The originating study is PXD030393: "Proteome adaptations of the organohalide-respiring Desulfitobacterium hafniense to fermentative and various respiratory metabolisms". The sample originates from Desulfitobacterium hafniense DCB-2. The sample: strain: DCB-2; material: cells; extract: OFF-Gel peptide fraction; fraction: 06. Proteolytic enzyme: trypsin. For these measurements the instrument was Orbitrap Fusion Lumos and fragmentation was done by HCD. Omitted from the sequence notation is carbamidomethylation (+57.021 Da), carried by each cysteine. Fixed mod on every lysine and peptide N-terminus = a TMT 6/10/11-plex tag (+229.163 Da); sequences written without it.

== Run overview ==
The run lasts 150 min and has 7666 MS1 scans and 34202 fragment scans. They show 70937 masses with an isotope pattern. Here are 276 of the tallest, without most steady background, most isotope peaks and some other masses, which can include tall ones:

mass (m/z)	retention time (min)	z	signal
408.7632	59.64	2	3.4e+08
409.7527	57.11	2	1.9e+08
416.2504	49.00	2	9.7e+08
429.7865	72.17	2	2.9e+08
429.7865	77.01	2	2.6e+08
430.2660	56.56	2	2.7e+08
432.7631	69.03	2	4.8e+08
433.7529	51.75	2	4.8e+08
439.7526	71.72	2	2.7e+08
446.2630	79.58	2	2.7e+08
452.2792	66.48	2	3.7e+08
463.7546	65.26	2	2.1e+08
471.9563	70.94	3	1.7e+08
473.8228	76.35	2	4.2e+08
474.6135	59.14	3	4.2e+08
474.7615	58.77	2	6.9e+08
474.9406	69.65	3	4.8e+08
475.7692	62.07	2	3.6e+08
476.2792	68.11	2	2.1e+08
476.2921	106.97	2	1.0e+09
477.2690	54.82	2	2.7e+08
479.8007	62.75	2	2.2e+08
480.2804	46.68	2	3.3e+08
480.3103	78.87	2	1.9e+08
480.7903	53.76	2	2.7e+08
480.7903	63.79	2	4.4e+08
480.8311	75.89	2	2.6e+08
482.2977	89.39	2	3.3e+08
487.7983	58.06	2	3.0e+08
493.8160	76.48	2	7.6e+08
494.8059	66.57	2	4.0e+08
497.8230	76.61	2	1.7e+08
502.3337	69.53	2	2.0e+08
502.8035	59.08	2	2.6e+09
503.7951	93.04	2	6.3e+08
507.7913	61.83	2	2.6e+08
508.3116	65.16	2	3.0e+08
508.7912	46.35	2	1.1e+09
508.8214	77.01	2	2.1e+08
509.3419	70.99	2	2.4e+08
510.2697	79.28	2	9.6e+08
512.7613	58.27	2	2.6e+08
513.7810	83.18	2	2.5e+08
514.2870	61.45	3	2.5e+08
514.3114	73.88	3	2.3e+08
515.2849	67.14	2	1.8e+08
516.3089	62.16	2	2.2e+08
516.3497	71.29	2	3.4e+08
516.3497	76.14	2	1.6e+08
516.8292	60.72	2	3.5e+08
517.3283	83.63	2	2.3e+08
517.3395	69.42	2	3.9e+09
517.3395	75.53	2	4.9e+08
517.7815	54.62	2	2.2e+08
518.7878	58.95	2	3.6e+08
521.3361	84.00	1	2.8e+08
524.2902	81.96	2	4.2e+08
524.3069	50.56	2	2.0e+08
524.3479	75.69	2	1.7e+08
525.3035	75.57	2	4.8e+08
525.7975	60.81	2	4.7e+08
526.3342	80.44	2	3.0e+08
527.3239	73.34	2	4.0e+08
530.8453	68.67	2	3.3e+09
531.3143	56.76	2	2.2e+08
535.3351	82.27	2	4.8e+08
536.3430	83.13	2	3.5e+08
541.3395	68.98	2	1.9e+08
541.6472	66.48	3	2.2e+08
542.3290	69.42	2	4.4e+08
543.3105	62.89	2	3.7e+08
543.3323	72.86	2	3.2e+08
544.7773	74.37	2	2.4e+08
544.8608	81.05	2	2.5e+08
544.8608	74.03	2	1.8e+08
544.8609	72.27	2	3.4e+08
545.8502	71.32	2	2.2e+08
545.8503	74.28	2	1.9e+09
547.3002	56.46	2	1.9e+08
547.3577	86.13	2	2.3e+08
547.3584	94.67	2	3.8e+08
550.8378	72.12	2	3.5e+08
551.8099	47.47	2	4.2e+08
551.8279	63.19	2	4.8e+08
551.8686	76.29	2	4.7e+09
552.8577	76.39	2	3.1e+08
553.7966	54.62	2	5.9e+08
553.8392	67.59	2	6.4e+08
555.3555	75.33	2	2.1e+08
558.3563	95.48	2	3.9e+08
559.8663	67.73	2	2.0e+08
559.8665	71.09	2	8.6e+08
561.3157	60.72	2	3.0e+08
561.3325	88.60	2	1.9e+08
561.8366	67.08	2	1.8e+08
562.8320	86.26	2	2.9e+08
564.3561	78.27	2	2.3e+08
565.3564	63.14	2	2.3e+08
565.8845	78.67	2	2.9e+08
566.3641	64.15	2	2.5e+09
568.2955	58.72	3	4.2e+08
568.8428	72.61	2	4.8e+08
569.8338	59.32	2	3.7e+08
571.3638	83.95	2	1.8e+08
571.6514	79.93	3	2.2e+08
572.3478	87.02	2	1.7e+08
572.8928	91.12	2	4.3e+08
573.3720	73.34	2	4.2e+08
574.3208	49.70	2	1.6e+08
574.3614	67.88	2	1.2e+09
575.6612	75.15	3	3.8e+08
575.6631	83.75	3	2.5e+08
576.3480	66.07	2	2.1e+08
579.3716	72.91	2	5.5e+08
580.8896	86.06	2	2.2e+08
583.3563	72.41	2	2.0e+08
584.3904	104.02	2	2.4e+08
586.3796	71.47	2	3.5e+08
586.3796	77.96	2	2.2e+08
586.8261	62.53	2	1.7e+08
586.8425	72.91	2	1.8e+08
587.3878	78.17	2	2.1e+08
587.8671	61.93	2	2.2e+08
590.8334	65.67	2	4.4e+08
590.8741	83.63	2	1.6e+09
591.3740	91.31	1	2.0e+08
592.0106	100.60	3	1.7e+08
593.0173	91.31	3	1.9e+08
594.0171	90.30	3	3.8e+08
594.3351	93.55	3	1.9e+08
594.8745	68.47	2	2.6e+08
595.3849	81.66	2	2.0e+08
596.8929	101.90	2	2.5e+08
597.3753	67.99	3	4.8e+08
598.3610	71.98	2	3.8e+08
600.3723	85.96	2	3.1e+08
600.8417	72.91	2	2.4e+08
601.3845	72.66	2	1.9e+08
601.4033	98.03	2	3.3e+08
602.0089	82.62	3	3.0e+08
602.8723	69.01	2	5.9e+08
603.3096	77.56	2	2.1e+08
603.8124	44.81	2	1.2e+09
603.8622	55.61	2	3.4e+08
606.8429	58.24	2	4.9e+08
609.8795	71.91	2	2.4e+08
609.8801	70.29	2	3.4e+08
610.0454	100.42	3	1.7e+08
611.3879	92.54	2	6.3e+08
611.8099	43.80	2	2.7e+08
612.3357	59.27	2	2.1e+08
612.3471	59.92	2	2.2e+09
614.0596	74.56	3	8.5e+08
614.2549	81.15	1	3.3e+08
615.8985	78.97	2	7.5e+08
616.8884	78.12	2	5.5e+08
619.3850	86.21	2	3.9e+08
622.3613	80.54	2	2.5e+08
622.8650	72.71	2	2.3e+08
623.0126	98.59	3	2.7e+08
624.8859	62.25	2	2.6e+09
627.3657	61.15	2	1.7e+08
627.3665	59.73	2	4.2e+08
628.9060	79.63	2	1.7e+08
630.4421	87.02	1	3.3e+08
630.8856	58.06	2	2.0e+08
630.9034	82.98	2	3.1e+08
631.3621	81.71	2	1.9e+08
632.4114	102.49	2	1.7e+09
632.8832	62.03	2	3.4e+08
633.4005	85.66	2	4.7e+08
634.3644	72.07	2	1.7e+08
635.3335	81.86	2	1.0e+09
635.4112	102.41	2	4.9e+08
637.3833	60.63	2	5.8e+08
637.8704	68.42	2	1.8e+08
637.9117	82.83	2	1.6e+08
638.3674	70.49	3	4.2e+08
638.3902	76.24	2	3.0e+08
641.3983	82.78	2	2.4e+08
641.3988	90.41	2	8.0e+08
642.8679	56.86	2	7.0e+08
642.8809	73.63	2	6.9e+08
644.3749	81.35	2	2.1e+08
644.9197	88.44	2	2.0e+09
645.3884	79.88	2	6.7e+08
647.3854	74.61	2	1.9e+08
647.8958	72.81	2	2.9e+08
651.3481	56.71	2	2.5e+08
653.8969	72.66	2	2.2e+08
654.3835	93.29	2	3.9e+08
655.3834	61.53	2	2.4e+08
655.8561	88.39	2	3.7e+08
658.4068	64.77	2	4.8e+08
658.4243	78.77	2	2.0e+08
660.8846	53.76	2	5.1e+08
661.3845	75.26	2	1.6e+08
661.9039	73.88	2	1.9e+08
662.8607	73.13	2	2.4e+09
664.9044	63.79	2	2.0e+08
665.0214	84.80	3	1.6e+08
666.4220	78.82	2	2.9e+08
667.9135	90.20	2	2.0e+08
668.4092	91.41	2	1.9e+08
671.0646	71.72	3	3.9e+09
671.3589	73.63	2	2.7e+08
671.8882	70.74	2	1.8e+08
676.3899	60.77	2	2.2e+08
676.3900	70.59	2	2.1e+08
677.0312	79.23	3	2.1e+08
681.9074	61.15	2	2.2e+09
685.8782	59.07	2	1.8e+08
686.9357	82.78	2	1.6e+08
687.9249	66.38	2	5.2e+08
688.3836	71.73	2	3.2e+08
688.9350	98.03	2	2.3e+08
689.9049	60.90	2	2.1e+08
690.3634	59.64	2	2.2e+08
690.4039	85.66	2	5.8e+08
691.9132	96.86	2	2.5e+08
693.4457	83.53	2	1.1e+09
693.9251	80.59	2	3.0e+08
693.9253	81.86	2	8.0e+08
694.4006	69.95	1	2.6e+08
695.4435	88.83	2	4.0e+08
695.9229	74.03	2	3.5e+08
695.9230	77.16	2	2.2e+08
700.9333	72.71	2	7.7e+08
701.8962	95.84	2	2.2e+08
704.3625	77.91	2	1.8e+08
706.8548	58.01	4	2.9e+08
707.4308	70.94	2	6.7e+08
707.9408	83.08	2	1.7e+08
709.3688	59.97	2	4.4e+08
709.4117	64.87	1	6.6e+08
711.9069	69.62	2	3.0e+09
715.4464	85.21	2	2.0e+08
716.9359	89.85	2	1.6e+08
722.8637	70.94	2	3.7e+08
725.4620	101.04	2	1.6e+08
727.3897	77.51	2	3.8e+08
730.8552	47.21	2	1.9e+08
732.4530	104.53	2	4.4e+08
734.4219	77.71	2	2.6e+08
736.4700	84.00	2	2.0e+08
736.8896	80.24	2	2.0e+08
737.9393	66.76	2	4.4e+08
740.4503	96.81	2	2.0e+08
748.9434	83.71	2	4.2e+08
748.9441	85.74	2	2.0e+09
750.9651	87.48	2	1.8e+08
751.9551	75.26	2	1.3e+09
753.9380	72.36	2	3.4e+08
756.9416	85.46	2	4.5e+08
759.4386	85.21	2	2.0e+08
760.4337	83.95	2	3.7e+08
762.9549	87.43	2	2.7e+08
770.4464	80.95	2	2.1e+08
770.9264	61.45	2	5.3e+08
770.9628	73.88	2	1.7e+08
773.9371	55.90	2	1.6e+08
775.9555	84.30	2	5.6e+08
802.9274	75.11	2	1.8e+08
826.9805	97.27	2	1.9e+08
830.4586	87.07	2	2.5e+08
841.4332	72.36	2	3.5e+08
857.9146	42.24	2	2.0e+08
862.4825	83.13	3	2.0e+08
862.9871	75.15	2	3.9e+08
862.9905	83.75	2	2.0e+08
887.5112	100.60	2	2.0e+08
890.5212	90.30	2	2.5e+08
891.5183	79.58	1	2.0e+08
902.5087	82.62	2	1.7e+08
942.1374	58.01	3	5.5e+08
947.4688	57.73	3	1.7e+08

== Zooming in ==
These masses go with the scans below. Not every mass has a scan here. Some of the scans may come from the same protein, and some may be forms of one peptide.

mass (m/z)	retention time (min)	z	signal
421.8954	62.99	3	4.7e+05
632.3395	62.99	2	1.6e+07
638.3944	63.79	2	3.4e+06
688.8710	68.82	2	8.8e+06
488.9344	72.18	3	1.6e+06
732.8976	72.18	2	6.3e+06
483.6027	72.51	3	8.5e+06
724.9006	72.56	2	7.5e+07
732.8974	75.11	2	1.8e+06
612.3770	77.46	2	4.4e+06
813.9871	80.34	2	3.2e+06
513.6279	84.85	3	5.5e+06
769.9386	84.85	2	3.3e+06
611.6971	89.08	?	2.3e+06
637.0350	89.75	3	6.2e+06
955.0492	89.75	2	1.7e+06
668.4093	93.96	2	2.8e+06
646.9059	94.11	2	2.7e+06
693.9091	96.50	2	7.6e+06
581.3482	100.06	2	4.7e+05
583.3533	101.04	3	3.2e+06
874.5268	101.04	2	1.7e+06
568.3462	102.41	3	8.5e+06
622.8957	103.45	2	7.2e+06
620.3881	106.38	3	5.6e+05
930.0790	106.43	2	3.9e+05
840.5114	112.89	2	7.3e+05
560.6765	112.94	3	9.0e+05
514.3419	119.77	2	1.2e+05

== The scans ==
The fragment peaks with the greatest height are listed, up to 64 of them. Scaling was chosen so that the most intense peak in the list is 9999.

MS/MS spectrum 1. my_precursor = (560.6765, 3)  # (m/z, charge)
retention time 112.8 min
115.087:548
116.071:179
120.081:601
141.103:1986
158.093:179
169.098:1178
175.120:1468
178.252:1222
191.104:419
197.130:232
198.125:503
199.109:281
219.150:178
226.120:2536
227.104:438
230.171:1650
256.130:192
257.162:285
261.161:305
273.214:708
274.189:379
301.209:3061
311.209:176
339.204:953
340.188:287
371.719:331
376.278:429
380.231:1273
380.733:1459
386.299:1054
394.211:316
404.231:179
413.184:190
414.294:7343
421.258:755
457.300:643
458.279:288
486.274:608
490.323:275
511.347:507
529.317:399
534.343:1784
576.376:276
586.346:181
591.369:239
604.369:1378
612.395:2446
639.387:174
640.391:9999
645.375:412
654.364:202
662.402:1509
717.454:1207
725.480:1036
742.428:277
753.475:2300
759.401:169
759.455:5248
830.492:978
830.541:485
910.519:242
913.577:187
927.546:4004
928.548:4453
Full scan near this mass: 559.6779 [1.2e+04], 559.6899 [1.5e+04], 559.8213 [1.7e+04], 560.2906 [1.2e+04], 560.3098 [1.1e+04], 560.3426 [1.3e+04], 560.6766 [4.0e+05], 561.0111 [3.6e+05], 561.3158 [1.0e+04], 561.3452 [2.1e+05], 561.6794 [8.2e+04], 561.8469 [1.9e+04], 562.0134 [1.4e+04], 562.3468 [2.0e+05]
Top candidate: ALPEIPAPQIFVR
Posterior probability: 99%
From: GTPase Obg (obg, B8FUR9)
Labelled peaks: 120.081: imm F, 141.103: int. PA-CO, 158.093: y1-NH3, 169.098: int. PA, 175.120: y1, 198.125: int. PQ-CO, 199.109: int. PE-CO, 226.120: int. PQ, 227.104: int. PE, 230.171: whole tag, 257.162: y2-NH3, 261.161: int. IF, 273.214: a1, 274.189: y2, 301.209: b1, 339.204: int. PQI, 340.188: int. LPE, 371.719: y6-NH3++, 380.231: y6++, 386.299: a2, 394.211: int. PAPQ, 404.231: y3-NH3, 414.294: b2, 421.258: y3, 486.274: int. PQIF, 511.347: b3, 534.343: y4, 612.395: a4, 640.391: b4, 645.375: y5-NH3, 654.364: int. PAPQIF, 662.402: y5, 725.480: a5, 742.428: y6-NH3, 753.475: b5, 759.455: y6, 830.492: y7, 910.519: y8-NH3, 927.546: y8, 928.548: y8 isotope

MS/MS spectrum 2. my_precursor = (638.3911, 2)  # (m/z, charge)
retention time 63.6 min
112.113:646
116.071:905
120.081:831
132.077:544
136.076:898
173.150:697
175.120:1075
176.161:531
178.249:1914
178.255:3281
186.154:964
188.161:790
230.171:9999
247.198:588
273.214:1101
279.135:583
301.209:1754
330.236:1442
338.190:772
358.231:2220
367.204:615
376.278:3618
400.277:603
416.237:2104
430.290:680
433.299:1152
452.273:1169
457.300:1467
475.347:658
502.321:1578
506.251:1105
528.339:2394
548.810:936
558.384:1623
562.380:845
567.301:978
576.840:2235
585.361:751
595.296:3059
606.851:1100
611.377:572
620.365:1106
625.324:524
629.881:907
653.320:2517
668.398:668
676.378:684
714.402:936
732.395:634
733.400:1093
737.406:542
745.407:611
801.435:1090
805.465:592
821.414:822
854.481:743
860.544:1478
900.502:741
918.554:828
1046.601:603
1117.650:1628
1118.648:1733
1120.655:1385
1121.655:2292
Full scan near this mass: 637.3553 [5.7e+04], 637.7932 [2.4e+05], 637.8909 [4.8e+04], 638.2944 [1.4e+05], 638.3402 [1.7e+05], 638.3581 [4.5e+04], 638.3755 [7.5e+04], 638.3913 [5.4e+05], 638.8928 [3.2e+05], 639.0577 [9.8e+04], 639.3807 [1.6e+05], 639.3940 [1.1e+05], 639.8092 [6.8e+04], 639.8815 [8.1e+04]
Top candidate: QLNESVK
Posterior probability: 99%
From: Formamidopyrimidine-DNA glycosylase (Dhaf_0761, B8FW39)
Labelled peaks: 230.171: whole tag, 330.236: a1, 358.231: b1, 376.278: y1, 475.347: y2, 562.380: y3, 585.361: b3, 629.881: parent-NH3++, 714.402: b4, 801.435: b5, 805.465: y5, 900.502: b6, 918.554: y6

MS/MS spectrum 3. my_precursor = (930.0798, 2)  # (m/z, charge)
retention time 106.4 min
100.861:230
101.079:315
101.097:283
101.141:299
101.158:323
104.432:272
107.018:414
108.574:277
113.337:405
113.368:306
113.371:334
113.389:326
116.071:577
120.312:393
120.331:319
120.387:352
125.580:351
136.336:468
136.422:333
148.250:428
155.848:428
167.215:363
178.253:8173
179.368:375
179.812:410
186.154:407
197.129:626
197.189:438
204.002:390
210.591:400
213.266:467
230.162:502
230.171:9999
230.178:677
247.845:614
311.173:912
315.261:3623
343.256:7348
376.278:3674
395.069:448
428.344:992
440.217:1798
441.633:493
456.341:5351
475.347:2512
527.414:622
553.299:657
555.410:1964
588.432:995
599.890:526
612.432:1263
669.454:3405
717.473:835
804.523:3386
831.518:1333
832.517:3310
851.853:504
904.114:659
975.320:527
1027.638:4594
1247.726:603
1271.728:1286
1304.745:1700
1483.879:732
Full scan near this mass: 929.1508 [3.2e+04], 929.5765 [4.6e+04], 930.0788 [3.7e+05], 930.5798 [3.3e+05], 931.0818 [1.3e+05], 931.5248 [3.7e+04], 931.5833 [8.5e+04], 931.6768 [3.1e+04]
Top candidate: IIVGGYPVNEIVK
Posterior probability: 99%
From: Cobalamin B12-binding domain protein (Dhaf_2929, B8FYM9)
Labelled peaks: 197.129: int. PV, 230.171: whole tag, 311.173: int. PVN, 315.261: a1, 343.256: b1, 376.278: y1, 428.344: a2, 440.217: int. PVNE, 456.341: b2, 475.347: y2, 527.414: a3, 553.299: int. PVNEI, 555.410: b3, 588.432: y3, 612.432: b4, 669.454: b5, 717.473: y4, 804.523: a6, 831.518: y5, 832.517: b6, 1027.638: y7, 1247.726: y9, 1271.728: b10, 1304.745: y10, 1483.879: b12

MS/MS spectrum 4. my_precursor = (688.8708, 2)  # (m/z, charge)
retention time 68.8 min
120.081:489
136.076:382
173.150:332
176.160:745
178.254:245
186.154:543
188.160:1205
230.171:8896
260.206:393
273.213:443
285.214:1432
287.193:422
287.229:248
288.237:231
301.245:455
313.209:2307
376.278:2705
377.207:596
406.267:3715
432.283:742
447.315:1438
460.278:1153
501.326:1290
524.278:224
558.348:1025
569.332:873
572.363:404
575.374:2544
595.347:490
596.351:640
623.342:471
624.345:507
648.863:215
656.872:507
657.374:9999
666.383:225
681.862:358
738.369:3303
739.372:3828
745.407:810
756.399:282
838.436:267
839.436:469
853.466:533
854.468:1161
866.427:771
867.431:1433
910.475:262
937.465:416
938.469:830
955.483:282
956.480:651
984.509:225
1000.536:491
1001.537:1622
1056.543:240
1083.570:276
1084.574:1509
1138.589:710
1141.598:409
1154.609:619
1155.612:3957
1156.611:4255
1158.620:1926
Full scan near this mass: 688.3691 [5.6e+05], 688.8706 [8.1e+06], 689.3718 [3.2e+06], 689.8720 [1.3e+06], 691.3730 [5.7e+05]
Top candidate: M[Oxidation]FYDQAK
Posterior probability: 75%
From: GTPase Obg (obg, B8FUR9), if the peptide is right
Labelled peaks: 120.081: imm F, 136.076: imm Y, 230.171: whole tag, 376.278: y1, 377.207: b1, 447.315: y2, 460.278: b2-CH4SO, 524.278: b2, 558.348: y3-NH3, 575.374: y3, 623.342: b3-CH4SO, 656.872: parent-CH4SO++, 738.369: b4-CH4SO, 853.466: y5, 866.427: b5-CH4SO, 937.465: b6-CH4SO, 1000.536: y6

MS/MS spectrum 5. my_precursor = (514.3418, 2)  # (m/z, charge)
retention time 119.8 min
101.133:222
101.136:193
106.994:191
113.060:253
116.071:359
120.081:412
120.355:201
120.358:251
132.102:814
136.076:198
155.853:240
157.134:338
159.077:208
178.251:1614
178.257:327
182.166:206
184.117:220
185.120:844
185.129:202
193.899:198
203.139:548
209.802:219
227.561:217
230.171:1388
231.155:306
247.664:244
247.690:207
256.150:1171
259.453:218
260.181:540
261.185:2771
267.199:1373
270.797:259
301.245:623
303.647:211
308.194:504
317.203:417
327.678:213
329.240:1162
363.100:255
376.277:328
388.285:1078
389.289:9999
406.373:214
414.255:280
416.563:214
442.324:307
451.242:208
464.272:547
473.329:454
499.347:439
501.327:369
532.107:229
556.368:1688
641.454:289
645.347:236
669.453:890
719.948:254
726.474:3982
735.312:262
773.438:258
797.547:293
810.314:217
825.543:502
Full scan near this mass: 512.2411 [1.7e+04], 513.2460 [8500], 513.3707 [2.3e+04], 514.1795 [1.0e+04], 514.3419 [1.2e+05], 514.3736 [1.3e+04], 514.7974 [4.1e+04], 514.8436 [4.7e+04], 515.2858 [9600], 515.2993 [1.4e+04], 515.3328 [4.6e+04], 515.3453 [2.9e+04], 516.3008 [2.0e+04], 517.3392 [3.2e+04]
Top candidate: VLGGLGVAI
Posterior probability: 99%
From: Small ribosomal subunit protein uS8 (rpsH, B8G1Y0)
Labelled peaks: 132.102: y1, 185.129: y2-H2O, 203.139: y2, 230.171: whole tag, 301.245: a1, 329.240: b1, 442.324: b2, 499.347: b3, 556.368: b4, 641.454: a5, 669.453: b5, 726.474: b6, 797.547: a7, 825.543: b7

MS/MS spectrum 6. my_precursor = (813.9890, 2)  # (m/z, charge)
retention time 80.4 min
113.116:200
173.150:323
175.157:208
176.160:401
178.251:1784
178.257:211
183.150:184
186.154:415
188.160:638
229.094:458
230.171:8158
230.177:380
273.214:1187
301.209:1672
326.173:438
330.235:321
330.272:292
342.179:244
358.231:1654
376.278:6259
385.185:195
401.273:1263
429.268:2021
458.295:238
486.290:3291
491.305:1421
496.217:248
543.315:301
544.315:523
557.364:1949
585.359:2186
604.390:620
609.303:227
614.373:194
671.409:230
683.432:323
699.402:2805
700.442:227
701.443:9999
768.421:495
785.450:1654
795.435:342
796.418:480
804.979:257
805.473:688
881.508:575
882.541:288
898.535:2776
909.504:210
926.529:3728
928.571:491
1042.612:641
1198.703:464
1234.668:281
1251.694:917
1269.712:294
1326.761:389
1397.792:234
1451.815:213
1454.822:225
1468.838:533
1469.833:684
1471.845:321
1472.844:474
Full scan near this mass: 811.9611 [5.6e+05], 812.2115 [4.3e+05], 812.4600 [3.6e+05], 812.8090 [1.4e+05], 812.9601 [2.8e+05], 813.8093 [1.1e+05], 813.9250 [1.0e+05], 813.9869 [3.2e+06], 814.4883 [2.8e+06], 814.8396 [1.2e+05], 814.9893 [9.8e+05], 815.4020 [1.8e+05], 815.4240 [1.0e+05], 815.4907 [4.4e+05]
Top candidate: AGAGVNNIPLDK
Posterior probability: 99%
From: D-3-phosphoglycerate dehydrogenase (Dhaf_4578, B8FWT1)
Labelled peaks: 229.094: int. NN, 230.171: whole tag, 273.214: a1, 301.209: b1, 326.173: int. PLD, 330.235: a2, 342.179: int. NNI, 358.231: b2, 376.278: y1, 385.185: int. GVNN, 401.273: a3, 429.268: b3, 458.295: a4, 486.290: b4, 491.305: y2, 557.364: a5, 585.359: b5, 604.390: y3, 671.409: a6, 683.432: y4-H2O, 699.402: b6, 701.443: y4, 795.435: b7-H2O, 796.418: b7-NH3, 804.979: parent-H2O++, 805.473: parent-NH3++, 898.535: a8, 909.504: b8-NH3, 926.529: b8, 928.571: y6, 1042.612: y7, 1198.703: y9, 1234.668: b11-NH3, 1251.694: b11, 1326.761: y11

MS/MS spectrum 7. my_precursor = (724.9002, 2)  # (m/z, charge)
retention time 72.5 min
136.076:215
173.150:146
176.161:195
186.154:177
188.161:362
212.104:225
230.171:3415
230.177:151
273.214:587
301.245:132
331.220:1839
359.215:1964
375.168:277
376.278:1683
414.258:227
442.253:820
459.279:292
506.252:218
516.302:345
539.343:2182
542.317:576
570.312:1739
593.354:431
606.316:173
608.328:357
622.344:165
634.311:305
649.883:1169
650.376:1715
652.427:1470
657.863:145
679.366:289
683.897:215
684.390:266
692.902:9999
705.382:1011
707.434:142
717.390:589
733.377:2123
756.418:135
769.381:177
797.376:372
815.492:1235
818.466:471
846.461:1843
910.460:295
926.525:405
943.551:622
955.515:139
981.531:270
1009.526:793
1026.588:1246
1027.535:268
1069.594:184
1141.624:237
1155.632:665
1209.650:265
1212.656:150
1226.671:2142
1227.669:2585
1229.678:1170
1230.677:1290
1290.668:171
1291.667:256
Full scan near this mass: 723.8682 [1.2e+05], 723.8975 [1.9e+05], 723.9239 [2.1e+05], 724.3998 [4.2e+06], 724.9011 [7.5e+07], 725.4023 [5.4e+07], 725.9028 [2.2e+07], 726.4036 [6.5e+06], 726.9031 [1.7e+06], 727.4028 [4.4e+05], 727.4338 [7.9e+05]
Top candidate: EM[Oxidation]QYLYK
Posterior probability: 99%
From: Elongation factor P (efp, Q24UX6)
Labelled peaks: 136.076: imm Y, 230.171: whole tag, 331.220: a1, 359.215: b1, 376.278: y1, 442.253: b2-CH4SO, 506.252: b2, 539.343: y2, 570.312: b3-CH4SO, 606.316: a3, 634.311: b3, 652.427: y3, 692.902: parent-CH4SO++, 733.377: b4-CH4SO, 769.381: a4, 797.376: b4, 815.492: y4, 846.461: b5-CH4SO, 910.460: b5, 926.525: y5-NH3, 943.551: y5, 1009.526: b6-CH4SO, 1026.588: y6-CH4SO

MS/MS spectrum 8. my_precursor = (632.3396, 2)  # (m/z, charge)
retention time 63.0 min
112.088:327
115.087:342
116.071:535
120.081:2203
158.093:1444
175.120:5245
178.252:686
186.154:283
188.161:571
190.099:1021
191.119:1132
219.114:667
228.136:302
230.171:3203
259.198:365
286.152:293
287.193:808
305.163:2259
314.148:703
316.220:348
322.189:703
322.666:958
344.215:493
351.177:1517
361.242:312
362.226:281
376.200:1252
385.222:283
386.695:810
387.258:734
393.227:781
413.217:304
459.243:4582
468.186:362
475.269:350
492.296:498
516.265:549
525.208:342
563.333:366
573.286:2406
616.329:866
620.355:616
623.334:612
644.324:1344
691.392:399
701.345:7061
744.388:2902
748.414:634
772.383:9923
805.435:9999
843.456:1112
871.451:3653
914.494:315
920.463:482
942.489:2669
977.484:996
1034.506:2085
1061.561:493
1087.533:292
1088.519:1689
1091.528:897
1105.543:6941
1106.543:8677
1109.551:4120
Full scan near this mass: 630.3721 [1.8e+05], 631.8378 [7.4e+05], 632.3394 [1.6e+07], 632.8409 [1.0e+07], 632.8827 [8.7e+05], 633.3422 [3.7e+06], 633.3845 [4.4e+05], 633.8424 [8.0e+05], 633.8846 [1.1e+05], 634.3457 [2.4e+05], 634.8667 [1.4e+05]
Top candidate: GGDGGAGAVAFR
Posterior probability: 99%
From: GTPase Obg (obg, B8FUR9)
Labelled peaks: 112.088: imm R-NH3, 120.081: imm F, 158.093: y1-NH3, 175.120: y1, 191.119: int. AF-CO, 219.114: int. AF, 228.136: int. GAV, 230.171: whole tag, 259.198: a1, 287.193: b1, 305.163: y2-NH3, 316.220: a2, 322.189: y2, 344.215: b2, 376.200: y3-NH3, 393.227: y3, 459.243: b3, 475.269: y4-NH3, 492.296: y4, 516.265: b4, 563.333: y5, 573.286: b5, 616.329: a6, 620.355: y6, 623.334: parent-H2O++, 644.324: b6, 691.392: y7, 701.345: b7, 744.388: a8, 748.414: y8, 772.383: b8, 805.435: y9, 843.456: a9, 871.451: b9, 914.494: a10, 920.463: y10, 942.489: b10, 977.484: y11

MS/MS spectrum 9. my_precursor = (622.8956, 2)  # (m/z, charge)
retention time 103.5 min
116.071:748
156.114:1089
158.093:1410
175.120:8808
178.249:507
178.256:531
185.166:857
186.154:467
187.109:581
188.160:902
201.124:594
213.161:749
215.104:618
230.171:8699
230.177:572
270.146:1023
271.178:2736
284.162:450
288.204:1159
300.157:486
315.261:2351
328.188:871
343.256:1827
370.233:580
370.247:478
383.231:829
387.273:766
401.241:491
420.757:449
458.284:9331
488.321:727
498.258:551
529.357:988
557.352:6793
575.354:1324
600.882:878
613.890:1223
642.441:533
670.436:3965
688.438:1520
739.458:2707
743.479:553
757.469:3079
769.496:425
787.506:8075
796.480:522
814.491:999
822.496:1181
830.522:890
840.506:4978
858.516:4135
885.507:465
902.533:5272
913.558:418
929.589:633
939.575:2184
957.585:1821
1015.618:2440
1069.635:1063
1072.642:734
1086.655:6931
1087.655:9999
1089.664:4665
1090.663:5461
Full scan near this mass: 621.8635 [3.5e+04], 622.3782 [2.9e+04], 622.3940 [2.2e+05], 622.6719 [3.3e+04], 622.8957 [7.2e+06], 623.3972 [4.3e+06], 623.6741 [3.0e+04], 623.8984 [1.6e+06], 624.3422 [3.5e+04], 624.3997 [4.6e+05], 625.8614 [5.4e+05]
Top candidate: IDVISTVIR
Posterior probability: 99%
From: FAD-dependent pyridine nucleotide-disulphide oxidoreductase (Dhaf_1505, B8FP32)
Labelled peaks: 158.093: y1-NH3, 175.120: y1, 185.166: int. VI-CO, 187.109: int. DV-CO, 201.124: int. IS, 213.161: int. VI, 215.104: int. DV, 230.171: whole tag, 271.178: y2-NH3, 288.204: y2, 315.261: a1, 328.188: int. DVI, 343.256: b1, 370.247: y3-NH3, 387.273: y3, 401.241: int. VIST, 458.284: b2, 488.321: y4, 529.357: a3, 557.352: b3, 575.354: y5, 613.890: parent-H2O++, 642.441: a4, 670.436: b4, 688.438: y6, 739.458: b5-H2O, 757.469: b5, 769.496: y7-H2O, 787.506: y7, 830.522: a6, 840.506: b6-H2O, 858.516: b6, 885.507: y8-NH3, 902.533: y8, 929.589: a7, 939.575: b7-H2O, 957.585: b7

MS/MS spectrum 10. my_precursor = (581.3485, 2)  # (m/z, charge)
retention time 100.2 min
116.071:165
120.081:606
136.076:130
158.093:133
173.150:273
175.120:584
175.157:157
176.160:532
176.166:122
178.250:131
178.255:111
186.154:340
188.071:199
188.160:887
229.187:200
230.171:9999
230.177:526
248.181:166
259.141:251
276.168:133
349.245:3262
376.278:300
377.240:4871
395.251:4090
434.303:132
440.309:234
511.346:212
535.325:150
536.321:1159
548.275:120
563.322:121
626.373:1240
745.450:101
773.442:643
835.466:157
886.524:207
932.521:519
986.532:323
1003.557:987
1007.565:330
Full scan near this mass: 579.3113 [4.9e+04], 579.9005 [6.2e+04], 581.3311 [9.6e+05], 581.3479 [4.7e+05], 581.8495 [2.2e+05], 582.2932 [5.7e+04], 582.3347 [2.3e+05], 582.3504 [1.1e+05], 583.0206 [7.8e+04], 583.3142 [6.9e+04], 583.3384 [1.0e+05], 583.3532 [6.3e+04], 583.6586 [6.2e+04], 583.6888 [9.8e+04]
Top candidate: PIADFLTR
Posterior probability: 99%
From: Small ribosomal subunit protein uS8 (rpsH, B8G1Y0)
Labelled peaks: 120.081: imm F, 158.093: y1-NH3, 175.120: y1, 230.171: whole tag, 259.141: y2-NH3, 276.168: y2, 440.309: b2, 511.346: b3, 536.321: y4, 626.373: b4, 745.450: a5, 773.442: b5, 835.466: y7, 886.524: b6

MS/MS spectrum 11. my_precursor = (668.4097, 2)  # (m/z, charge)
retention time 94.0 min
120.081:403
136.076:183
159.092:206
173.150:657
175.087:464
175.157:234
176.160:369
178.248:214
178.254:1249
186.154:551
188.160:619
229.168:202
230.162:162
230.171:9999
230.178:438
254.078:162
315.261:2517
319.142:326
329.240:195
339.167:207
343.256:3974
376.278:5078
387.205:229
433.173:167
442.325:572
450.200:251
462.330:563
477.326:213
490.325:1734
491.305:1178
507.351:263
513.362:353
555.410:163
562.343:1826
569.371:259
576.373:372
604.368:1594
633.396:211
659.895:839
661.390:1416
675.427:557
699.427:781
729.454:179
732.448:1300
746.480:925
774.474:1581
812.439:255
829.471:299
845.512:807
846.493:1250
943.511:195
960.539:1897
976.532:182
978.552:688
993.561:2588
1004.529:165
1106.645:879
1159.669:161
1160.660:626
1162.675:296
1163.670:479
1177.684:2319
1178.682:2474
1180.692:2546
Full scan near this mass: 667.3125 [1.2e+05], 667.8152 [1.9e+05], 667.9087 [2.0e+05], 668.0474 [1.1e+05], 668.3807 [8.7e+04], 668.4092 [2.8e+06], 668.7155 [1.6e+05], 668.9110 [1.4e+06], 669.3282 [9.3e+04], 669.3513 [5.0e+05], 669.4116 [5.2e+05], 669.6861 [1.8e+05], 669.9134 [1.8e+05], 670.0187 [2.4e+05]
Top candidate: LFNGLADK
Posterior probability: 99%
From: DUF2798 domain-containing protein (Dhaf_1839, B8FQJ1)
Labelled peaks: 120.081: imm F, 230.171: whole tag, 315.261: a1, 319.142: int. FNG, 343.256: b1, 376.278: y1, 462.330: a2, 490.325: b2, 491.305: y2, 562.343: y3, 576.373: a3, 604.368: b3, 633.396: a4, 659.895: parent-NH3++, 661.390: b4, 675.427: y4, 732.448: y5, 746.480: a5, 774.474: b5, 829.471: y6-NH3, 845.512: b6, 846.493: y6, 943.511: b7-NH3, 960.539: b7, 976.532: y7-NH3, 993.561: y7

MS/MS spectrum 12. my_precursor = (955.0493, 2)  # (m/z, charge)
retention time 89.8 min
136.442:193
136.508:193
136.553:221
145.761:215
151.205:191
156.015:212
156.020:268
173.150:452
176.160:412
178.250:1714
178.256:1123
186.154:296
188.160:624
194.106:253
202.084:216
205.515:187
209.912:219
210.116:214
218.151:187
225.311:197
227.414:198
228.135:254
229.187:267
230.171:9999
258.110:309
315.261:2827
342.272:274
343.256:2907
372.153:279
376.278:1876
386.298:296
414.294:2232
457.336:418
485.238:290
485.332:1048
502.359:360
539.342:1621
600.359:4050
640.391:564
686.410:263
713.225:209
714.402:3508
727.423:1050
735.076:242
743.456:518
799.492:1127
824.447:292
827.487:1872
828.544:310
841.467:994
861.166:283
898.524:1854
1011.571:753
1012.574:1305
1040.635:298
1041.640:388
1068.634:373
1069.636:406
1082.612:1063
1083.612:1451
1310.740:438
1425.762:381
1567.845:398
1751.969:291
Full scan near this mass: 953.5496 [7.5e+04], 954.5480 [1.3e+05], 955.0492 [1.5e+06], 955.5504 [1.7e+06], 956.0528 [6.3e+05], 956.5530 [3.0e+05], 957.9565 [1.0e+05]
Top candidate: IAADNIAGLNSTYK
Posterior probability: 99%
From: FAD-dependent pyridine nucleotide-disulphide oxidoreductase (Dhaf_1505, B8FP32)
Labelled peaks: 202.084: int. NS, 228.135: int. NI, 230.171: whole tag, 258.110: int. AAD, 315.261: a1, 343.256: b1, 372.153: int. AADN, 376.278: y1, 386.298: a2, 414.294: b2, 457.336: a3, 485.332: b3, 539.342: y2, 600.359: b4, 640.391: y3, 686.410: a5, 714.402: b5, 727.423: y4, 799.492: a6, 824.447: y5-NH3, 827.487: b6, 841.467: y5, 898.524: b7, 1011.571: y7, 1040.635: a9, 1041.640: a9 isotope, 1068.634: b9, 1069.636: b9 isotope, 1082.612: y8

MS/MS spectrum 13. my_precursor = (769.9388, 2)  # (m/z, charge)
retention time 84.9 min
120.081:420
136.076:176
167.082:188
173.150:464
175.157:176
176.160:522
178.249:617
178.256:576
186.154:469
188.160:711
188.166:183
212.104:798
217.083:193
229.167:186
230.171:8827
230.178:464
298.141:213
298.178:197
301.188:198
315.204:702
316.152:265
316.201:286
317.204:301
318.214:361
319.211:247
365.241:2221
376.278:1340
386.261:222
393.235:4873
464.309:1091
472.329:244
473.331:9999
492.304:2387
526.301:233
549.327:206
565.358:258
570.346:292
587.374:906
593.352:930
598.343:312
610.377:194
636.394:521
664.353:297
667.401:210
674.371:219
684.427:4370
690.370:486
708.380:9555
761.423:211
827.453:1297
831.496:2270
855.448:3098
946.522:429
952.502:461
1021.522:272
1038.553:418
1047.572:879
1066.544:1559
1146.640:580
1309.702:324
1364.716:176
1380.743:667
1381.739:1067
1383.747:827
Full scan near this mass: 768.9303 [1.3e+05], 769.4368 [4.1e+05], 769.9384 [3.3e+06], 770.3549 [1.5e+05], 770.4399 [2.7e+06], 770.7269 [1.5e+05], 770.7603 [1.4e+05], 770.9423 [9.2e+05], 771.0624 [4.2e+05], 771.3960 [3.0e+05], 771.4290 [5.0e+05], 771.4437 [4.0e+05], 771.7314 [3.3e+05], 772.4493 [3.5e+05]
Top candidate: YVTDFPNPK
Posterior probability: 99%
From: D-3-phosphoglycerate dehydrogenase (Dhaf_4578, B8FWT1)
Labelled peaks: 120.081: imm F, 136.076: imm Y, 212.104: int. PN, 217.083: int. TD, 230.171: whole tag, 298.141: int. VTD-H2O, 316.152: int. VTD, 365.241: a1, 376.278: y1, 393.235: b1, 464.309: a2, 473.331: y2, 492.304: b2, 565.358: a3, 570.346: y3-NH3, 587.374: y3, 593.352: b3, 667.401: y4-NH3, 684.427: y4, 690.370: b4-H2O, 708.380: b4, 761.423: parent-NH3++, 827.453: a5, 831.496: y5, 855.448: b5, 946.522: y6, 952.502: b6, 1038.553: a7, 1047.572: y7, 1066.544: b7, 1146.640: y8

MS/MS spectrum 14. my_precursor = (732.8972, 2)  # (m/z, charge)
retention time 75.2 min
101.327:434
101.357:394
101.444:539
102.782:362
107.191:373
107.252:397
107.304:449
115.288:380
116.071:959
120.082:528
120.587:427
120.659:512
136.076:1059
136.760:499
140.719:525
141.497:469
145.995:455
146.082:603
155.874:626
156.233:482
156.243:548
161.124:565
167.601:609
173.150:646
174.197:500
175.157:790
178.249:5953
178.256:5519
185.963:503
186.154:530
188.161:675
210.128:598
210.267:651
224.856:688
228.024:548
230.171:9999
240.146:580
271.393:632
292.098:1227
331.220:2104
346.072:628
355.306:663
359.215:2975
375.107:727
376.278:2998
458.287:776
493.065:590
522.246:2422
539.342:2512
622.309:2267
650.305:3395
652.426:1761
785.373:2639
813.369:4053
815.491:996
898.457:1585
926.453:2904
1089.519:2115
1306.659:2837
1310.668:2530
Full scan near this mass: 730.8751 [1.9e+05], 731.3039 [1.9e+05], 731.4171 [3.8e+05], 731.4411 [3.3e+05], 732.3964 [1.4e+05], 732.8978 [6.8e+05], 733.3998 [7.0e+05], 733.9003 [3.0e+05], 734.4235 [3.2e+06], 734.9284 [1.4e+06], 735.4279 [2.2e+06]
Relative to scan 7, this peptide measures about 15.99 Da heavier. Recurring here: scan 7's b1, y1, y2, y3 and y4. Shifted by that mass: that scan's b2 to 522.246, b3 to 650.305, b4 to 813.369, b5 to 926.453.
Top candidate: EM[Dioxidation]QYLYK
Posterior probability: 90%
From: Elongation factor P (efp, Q24UX6)
Labelled peaks: 136.076: imm Y, 230.171: whole tag, 331.220: a1, 359.215: b1, 376.278: y1, 522.246: b2, 539.342: y2, 622.309: a3, 650.305: b3, 652.426: y3, 785.373: a4, 813.369: b4, 815.491: y4, 898.457: a5, 926.453: b5, 1089.519: b6

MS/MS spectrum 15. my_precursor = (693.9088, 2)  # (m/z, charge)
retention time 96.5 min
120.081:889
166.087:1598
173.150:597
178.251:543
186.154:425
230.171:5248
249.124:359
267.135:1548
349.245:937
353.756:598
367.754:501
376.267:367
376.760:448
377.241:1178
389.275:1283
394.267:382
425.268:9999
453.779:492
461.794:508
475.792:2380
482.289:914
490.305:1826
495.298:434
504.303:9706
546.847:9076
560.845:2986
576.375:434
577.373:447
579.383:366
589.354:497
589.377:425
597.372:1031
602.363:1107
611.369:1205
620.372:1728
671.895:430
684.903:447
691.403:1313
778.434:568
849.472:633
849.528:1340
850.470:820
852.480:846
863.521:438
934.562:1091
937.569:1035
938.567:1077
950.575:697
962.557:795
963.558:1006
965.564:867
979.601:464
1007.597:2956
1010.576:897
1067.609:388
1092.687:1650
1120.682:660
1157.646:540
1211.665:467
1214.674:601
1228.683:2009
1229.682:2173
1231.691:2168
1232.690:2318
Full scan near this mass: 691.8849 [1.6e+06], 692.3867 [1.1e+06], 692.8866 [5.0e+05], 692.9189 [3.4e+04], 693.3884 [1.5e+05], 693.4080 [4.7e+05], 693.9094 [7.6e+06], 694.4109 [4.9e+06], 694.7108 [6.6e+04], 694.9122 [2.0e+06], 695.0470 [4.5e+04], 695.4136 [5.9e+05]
Top candidate: FKDTGITF
Posterior probability: 99%
From: UspA domain protein (Dhaf_4616, B8FXL6)
Labelled peaks: 120.081: imm F, 166.087: y1, 230.171: whole tag, 249.124: y2-H2O, 267.135: y2, 349.245: a1, 377.241: b1, 475.792: b4++, 495.298: b5-H2O++, 504.303: b5++, 560.845: b6++, 602.363: b7-H2O++, 611.369: b7++, 684.903: parent-H2O++, 849.528: b3, 950.575: b4, 979.601: a5, 1007.597: b5, 1010.576: y7, 1092.687: a6, 1120.682: b6

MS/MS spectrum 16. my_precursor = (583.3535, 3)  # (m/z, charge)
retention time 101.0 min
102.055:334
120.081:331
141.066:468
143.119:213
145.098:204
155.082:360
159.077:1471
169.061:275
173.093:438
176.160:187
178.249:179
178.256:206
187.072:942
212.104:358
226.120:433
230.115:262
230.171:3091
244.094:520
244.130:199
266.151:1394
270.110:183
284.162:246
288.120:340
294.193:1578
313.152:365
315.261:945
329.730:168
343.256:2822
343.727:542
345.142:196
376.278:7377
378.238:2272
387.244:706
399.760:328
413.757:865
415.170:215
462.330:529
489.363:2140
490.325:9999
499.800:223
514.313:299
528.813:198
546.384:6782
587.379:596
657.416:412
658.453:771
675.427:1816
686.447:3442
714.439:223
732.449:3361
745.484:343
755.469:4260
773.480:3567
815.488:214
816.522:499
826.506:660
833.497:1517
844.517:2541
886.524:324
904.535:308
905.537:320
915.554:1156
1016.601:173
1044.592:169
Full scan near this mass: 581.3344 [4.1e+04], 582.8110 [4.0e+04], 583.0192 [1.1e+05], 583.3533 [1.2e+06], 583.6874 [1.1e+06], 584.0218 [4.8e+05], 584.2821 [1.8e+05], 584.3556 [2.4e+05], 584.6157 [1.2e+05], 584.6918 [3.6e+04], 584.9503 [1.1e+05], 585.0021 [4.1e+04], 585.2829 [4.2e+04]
Top candidate: IFPVSAATGEGLK
Posterior probability: 99%
From: GTPase Obg (obg, B8FUR9)
Labelled peaks: 102.055: imm E, 120.081: imm F, 141.066: int. SA-H2O, 145.098: int. AT-CO, 155.082: int. AT-H2O, 159.077: int. SA, 169.061: int. GE-H2O, 173.093: int. AT, 187.072: int. GE, 212.104: int. SAA-H2O, 226.120: int. AAT-H2O, 230.115: int. SAA, 230.171: whole tag, 244.094: int. GEG, 244.130: int. AAT, 266.151: int. PVS-H2O, 270.110: int. TGE-H2O, 284.162: int. PVS, 288.120: int. TGE, 315.261: a1, 343.256: b1, 345.142: int. TGEG, 376.278: y1, 462.330: a2, 489.363: y2, 490.325: b2, 546.384: y3, 587.379: b3, 657.416: y4-H2O, 658.453: a4, 675.427: y4, 686.447: b4, 714.439: y5-H2O, 732.449: y5, 745.484: a5, 755.469: b5-H2O, 773.480: b5, 815.488: y6-H2O, 816.522: a6, 826.506: b6-H2O, 833.497: y6, 844.517: b6, 886.524: y7-H2O, 904.535: y7, 905.537: y7 isotope, 915.554: b7, 1016.601: b8, 1044.592: y9-H2O

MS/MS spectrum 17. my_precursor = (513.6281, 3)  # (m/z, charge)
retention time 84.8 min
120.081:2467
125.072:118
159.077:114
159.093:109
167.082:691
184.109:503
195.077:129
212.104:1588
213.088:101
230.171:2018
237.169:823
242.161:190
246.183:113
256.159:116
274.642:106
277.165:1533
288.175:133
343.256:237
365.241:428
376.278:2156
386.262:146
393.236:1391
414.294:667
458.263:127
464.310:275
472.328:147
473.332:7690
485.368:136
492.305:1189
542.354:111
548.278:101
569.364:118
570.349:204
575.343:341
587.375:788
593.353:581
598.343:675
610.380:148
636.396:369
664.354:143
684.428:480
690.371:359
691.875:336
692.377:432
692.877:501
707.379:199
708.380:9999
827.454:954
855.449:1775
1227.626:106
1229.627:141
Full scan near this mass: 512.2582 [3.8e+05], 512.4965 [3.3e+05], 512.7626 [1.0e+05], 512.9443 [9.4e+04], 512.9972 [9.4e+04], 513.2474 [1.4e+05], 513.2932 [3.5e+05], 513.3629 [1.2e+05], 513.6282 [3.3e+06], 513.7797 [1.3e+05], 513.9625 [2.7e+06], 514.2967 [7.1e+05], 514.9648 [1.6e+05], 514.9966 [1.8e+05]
The same neutral mass as scan 13, in a different charge state and at about the same time. The peaks in common include scan 13's b2, b3, b4, b5, y1, y2, y3 and y4.
Top candidate: YVTDFPNPK
Posterior probability: 99%
From: D-3-phosphoglycerate dehydrogenase (Dhaf_4578, B8FWT1)
Labelled peaks: 120.081: imm F, 184.109: int. PN-CO, 212.104: int. PN, 230.171: whole tag, 237.169: y2++, 365.241: a1, 376.278: y1, 393.236: b1, 464.310: a2, 473.332: y2, 492.305: b2, 569.364: y3-H2O, 570.349: y3-NH3, 575.343: b3-H2O, 587.375: y3, 593.353: b3, 684.428: y4, 690.371: b4-H2O, 708.380: b4, 827.454: a5, 855.449: b5

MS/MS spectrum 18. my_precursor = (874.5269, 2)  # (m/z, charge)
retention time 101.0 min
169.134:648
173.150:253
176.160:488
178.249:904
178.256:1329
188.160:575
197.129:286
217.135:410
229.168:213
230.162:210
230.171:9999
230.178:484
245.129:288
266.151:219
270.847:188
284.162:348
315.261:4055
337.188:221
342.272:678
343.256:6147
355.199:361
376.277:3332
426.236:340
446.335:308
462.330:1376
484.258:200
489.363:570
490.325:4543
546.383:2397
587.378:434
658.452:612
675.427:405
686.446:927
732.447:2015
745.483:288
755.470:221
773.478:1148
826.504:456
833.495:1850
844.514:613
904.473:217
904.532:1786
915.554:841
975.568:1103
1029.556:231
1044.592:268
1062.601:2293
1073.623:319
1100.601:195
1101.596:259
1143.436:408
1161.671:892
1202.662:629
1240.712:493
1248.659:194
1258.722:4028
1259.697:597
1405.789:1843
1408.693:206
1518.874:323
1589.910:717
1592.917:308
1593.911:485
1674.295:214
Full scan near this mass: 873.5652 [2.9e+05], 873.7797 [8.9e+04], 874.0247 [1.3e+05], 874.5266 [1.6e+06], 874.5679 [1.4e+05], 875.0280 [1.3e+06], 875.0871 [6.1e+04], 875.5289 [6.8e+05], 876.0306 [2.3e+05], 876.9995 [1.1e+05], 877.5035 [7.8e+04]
The same neutral mass as scan 16, in a different charge state and at about the same time. Shared peaks include scan 16's b7, y1, y2, y3, y4, y5, y6 and y7.
Top candidate: IFPVSAATGEGLK
Posterior probability: 99%
From: GTPase Obg (obg, B8FUR9)
Labelled peaks: 169.134: int. PV-CO, 197.129: int. PV, 217.135: int. FP-CO, 230.171: whole tag, 245.129: int. FP, 266.151: int. PVS-H2O, 284.162: int. PVS, 315.261: a1, 343.256: b1, 355.199: int. PVSA, 376.277: y1, 426.236: int. PVSAA, 462.330: a2, 489.363: y2, 490.325: b2, 546.383: y3, 587.378: b3, 658.452: a4, 675.427: y4, 686.446: b4, 732.447: y5, 745.483: a5, 755.470: b5-H2O, 773.478: b5, 826.504: b6-H2O, 833.495: y6, 844.514: b6, 904.532: y7, 915.554: b7, 975.568: y8, 1044.592: y9-H2O, 1062.601: y9, 1073.623: b9, 1161.671: y10, 1202.662: b10, 1240.712: y11-H2O, 1258.722: y11, 1259.697: b11, 1405.789: y12

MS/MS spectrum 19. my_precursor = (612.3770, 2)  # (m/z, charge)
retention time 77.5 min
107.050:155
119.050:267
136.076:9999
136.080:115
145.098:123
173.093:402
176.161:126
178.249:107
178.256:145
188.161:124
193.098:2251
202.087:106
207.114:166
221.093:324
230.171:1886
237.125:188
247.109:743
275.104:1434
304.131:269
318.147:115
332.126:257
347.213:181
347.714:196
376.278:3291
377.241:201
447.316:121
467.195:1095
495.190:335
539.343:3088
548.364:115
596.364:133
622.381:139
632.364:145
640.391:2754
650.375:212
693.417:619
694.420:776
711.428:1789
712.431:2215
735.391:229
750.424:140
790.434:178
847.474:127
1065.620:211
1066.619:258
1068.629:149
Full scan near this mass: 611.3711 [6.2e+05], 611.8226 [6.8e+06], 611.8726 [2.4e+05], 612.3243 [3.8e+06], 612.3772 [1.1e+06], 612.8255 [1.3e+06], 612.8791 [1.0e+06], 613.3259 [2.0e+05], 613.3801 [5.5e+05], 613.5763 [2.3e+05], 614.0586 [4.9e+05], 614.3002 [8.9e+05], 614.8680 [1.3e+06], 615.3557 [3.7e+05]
Top candidate: FAGTEIK
Posterior probability: 60%
From: D-3-phosphoglycerate dehydrogenase (Dhaf_4578, B8FWT1), if the peptide is right
Labelled peaks: 230.171: whole tag, 376.278: y1, 377.241: b1, 735.391: b5

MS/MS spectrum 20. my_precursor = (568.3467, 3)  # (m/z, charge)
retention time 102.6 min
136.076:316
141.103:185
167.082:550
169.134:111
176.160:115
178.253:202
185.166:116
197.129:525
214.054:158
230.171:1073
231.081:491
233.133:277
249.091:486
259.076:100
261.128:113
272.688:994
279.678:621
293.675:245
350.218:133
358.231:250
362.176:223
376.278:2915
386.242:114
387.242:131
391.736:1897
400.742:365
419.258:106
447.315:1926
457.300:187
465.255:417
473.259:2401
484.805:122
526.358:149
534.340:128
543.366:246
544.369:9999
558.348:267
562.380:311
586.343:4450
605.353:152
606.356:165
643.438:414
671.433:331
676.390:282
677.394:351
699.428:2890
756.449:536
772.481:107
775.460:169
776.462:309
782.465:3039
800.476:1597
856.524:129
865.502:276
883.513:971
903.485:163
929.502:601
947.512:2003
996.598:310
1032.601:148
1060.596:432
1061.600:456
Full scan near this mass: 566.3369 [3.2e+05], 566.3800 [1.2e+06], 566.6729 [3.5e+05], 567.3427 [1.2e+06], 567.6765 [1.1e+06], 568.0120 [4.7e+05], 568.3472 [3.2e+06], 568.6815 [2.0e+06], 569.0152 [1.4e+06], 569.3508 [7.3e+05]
Top candidate: QDIITM[Oxidation]LVPAK
Posterior probability: 99%
From: Transketolase domain protein (Dhaf_4745, B8FYY8)
Labelled peaks: 169.134: int. VP-CO, 197.129: int. VP, 230.171: whole tag, 231.081: int. TM[Oxidation]-H2O, 233.133: int. M[Oxidation]L-CO, 249.091: int. TM[Oxidation], 261.128: int. M[Oxidation]L, 272.688: y3++, 358.231: b1, 362.176: int. ITM[Oxidation], 376.278: y1, 447.315: y2, 473.259: b2, 526.358: y3-H2O, 544.369: y3, 558.348: a3, 586.343: b3, 643.438: y4, 671.433: a4, 699.428: b4, 772.481: a5, 782.465: b5-H2O, 800.476: b5, 883.513: b6-CH4SO, 929.502: b6-H2O, 947.512: b6, 996.598: b7-CH4SO, 1032.601: a7, 1060.596: b7, 1061.600: b7 isotope
Another precursor seems to contribute: FVEAVYTVSVK/3 at m/z 567.34, with 562.380: y3, 605.353: b3, 676.390: b4, 775.460: b5

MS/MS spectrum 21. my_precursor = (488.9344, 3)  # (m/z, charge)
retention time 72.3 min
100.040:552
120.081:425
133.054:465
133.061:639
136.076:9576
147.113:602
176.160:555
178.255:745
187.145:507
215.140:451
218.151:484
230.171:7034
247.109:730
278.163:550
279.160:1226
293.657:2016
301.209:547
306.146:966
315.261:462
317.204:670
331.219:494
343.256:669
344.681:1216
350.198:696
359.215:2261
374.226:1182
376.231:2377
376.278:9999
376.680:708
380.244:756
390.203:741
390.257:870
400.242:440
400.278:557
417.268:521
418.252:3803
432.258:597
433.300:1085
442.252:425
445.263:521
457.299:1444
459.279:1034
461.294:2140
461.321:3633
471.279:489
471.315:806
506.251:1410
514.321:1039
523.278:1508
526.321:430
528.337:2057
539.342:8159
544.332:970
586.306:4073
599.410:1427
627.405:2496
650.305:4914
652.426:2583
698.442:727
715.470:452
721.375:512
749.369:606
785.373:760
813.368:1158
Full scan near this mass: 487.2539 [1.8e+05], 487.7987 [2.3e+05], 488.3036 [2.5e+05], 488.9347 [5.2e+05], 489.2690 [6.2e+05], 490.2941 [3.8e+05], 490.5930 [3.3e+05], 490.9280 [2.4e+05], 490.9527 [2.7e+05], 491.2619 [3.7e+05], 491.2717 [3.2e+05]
Same neutral mass as scan 14, in a different charge state, but 3 min earlier. Recurring here: that scan's b1, b3, b4, y1, y2 and y3.
Top candidate: EM[Dioxidation]QYLYK
Posterior probability: 90%
From: Elongation factor P (efp, Q24UX6)
Labelled peaks: 136.076: imm Y, 230.171: whole tag, 331.219: a1, 359.215: b1, 376.278: y1, 539.342: y2, 650.305: b3, 652.426: y3, 785.373: a4, 813.368: b4

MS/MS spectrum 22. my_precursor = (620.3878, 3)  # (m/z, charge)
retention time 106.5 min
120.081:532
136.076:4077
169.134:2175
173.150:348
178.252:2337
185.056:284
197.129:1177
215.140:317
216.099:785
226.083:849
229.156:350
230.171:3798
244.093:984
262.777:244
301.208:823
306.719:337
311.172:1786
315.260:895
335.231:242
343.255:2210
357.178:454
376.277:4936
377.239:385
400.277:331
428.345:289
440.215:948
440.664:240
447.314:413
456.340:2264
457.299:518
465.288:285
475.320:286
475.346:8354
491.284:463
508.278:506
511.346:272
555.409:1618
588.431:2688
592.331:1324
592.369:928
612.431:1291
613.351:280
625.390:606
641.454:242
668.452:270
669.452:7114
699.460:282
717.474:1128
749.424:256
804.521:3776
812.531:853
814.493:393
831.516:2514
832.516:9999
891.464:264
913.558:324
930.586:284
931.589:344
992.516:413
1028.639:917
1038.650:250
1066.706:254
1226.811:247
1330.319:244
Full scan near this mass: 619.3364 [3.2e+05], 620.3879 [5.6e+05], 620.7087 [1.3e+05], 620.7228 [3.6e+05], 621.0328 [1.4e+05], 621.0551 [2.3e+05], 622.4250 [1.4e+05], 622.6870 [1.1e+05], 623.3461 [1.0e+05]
Same neutral mass as scan 3, in a different charge state and at about the same time. Shared peaks include that scan's b4, b5, b6, y1, y2, y3, y4 and y5.
Top candidate: IIVGGYPVNEIVK
Posterior probability: 99%
From: Cobalamin B12-binding domain protein (Dhaf_2929, B8FYM9)
Labelled peaks: 136.076: imm Y, 169.134: int. PV-CO, 197.129: int. PV, 216.099: int. NE-CO, 226.083: int. NE-H2O, 230.171: whole tag, 244.093: int. NE, 311.172: int. PVN, 315.260: a1, 343.255: b1, 357.178: int. NEI, 376.277: y1, 428.345: a2, 440.215: int. PVNE, 456.340: b2, 475.346: y2, 555.409: b3, 588.431: y3, 612.431: b4, 641.454: a5, 669.452: b5, 699.460: y4-H2O, 717.474: y4, 804.521: a6, 831.516: y5, 832.516: b6, 913.558: y6-NH3, 930.586: y6, 1028.639: b8

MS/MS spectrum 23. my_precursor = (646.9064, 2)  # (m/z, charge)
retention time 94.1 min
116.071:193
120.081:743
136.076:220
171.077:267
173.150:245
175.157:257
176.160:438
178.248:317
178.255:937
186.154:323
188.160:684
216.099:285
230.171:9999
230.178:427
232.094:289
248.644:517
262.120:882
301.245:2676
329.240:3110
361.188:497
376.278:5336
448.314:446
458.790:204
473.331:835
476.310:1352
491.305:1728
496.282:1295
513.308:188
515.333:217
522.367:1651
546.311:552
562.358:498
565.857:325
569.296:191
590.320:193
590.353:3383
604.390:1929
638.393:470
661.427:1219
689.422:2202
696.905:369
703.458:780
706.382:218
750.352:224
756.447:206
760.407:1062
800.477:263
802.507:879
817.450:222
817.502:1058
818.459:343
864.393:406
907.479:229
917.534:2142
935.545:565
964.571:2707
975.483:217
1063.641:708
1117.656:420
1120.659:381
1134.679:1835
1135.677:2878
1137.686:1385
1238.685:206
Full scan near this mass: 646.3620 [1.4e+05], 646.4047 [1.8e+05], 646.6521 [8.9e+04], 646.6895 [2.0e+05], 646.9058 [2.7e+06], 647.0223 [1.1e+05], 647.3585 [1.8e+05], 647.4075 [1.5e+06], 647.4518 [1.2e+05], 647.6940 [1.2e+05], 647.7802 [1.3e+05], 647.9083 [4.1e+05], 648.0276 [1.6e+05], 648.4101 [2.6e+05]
Top candidate: VFNVIDK
Posterior probability: 99%
From: Putative GTP-binding protein (Dhaf_4738, B8FYY1)
Labelled peaks: 120.081: imm F, 230.171: whole tag, 262.120: int. FN, 301.245: a1, 329.240: b1, 361.188: int. FNV, 376.278: y1, 448.314: a2, 476.310: b2, 491.305: y2, 562.358: a3, 590.353: b3, 604.390: y3, 638.393: parent-NH3++, 661.427: a4, 689.422: b4, 703.458: y4, 800.477: y5-NH3, 802.507: b5, 817.502: y5, 917.534: b6, 964.571: y6

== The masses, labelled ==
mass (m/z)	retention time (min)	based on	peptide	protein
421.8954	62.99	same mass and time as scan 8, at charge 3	GGDGGAGAVAFR	obg
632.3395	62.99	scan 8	GGDGGAGAVAFR	obg
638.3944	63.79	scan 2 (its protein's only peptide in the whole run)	QLNESVK	Formamidopyrimidine-DNA glycosylase (B8FW39) (rests on one peptide)
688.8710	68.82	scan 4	M[Oxidation]FYDQAK (uncertain)	obg, if the peptide is right
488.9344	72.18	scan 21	EM[Dioxidation]QYLYK	efp
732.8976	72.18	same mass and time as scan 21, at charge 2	EM[Dioxidation]QYLYK	efp
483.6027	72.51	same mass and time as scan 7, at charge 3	EM[Oxidation]QYLYK	efp
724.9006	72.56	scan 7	EM[Oxidation]QYLYK	efp
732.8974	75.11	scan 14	EM[Dioxidation]QYLYK	efp
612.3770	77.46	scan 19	FAGTEIK (uncertain)	D-3-phosphoglycerate dehydrogenase (B8FWT1), if the peptide is right
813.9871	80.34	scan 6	AGAGVNNIPLDK	D-3-phosphoglycerate dehydrogenase (B8FWT1)
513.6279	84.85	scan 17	YVTDFPNPK	D-3-phosphoglycerate dehydrogenase (B8FWT1)
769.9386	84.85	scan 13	YVTDFPNPK	D-3-phosphoglycerate dehydrogenase (B8FWT1)
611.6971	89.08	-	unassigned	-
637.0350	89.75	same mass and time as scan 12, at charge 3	IAADNIAGLNSTYK	FAD-dependent pyridine nucleotide-disulphide oxidoreductase (B8FP32)
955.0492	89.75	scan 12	IAADNIAGLNSTYK	FAD-dependent pyridine nucleotide-disulphide oxidoreductase (B8FP32)
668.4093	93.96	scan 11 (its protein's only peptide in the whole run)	LFNGLADK	DUF2798 domain-containing protein (B8FQJ1) (rests on one peptide)
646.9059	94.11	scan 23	VFNVIDK	Putative GTP-binding protein (B8FYY1)
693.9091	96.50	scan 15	FKDTGITF	UspA domain protein (B8FXL6)
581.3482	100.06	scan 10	PIADFLTR	rpsH
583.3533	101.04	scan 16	IFPVSAATGEGLK	obg
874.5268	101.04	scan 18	IFPVSAATGEGLK	obg
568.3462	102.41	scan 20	QDIITM[Oxidation]LVPAK	Transketolase domain protein (B8FYY8)
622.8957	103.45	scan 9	IDVISTVIR	FAD-dependent pyridine nucleotide-disulphide oxidoreductase (B8FP32)
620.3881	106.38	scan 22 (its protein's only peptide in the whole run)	IIVGGYPVNEIVK	Cobalamin B12-binding domain protein (B8FYM9) (rests on one peptide)
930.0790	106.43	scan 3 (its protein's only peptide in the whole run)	IIVGGYPVNEIVK	Cobalamin B12-binding domain protein (B8FYM9) (rests on one peptide)
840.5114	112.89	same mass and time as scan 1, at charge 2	ALPEIPAPQIFVR	obg
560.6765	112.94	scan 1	ALPEIPAPQIFVR	obg
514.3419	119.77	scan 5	VLGGLGVAI	rpsH

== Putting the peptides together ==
- Scans 1, 8, 16 and 18: 3 peptides of GTPase Obg (obg, B8FUR9). These scans cover residues 12-23, 306-318 and 327-339 of its 424 residues. Scan 4 may belong here too.
- Scans 5 and 10: 2 peptides of Small ribosomal subunit protein uS8 (rpsH, B8G1Y0). These scans cover residues 6-13 and 97-105 of its 132 residues.
- Scans 6, 13 and 17: 2 peptides of D-3-phosphoglycerate dehydrogenase (Dhaf_4578, B8FWT1). These scans cover residues 56-67 and 250-258 of its 387 residues. Scan 19 may belong here too.
- Scans 9 and 12: 2 peptides of FAD-dependent pyridine nucleotide-disulphide oxidoreductase (Dhaf_1505, B8FP32). These scans cover residues 311-324 and 403-411 of its 581 residues.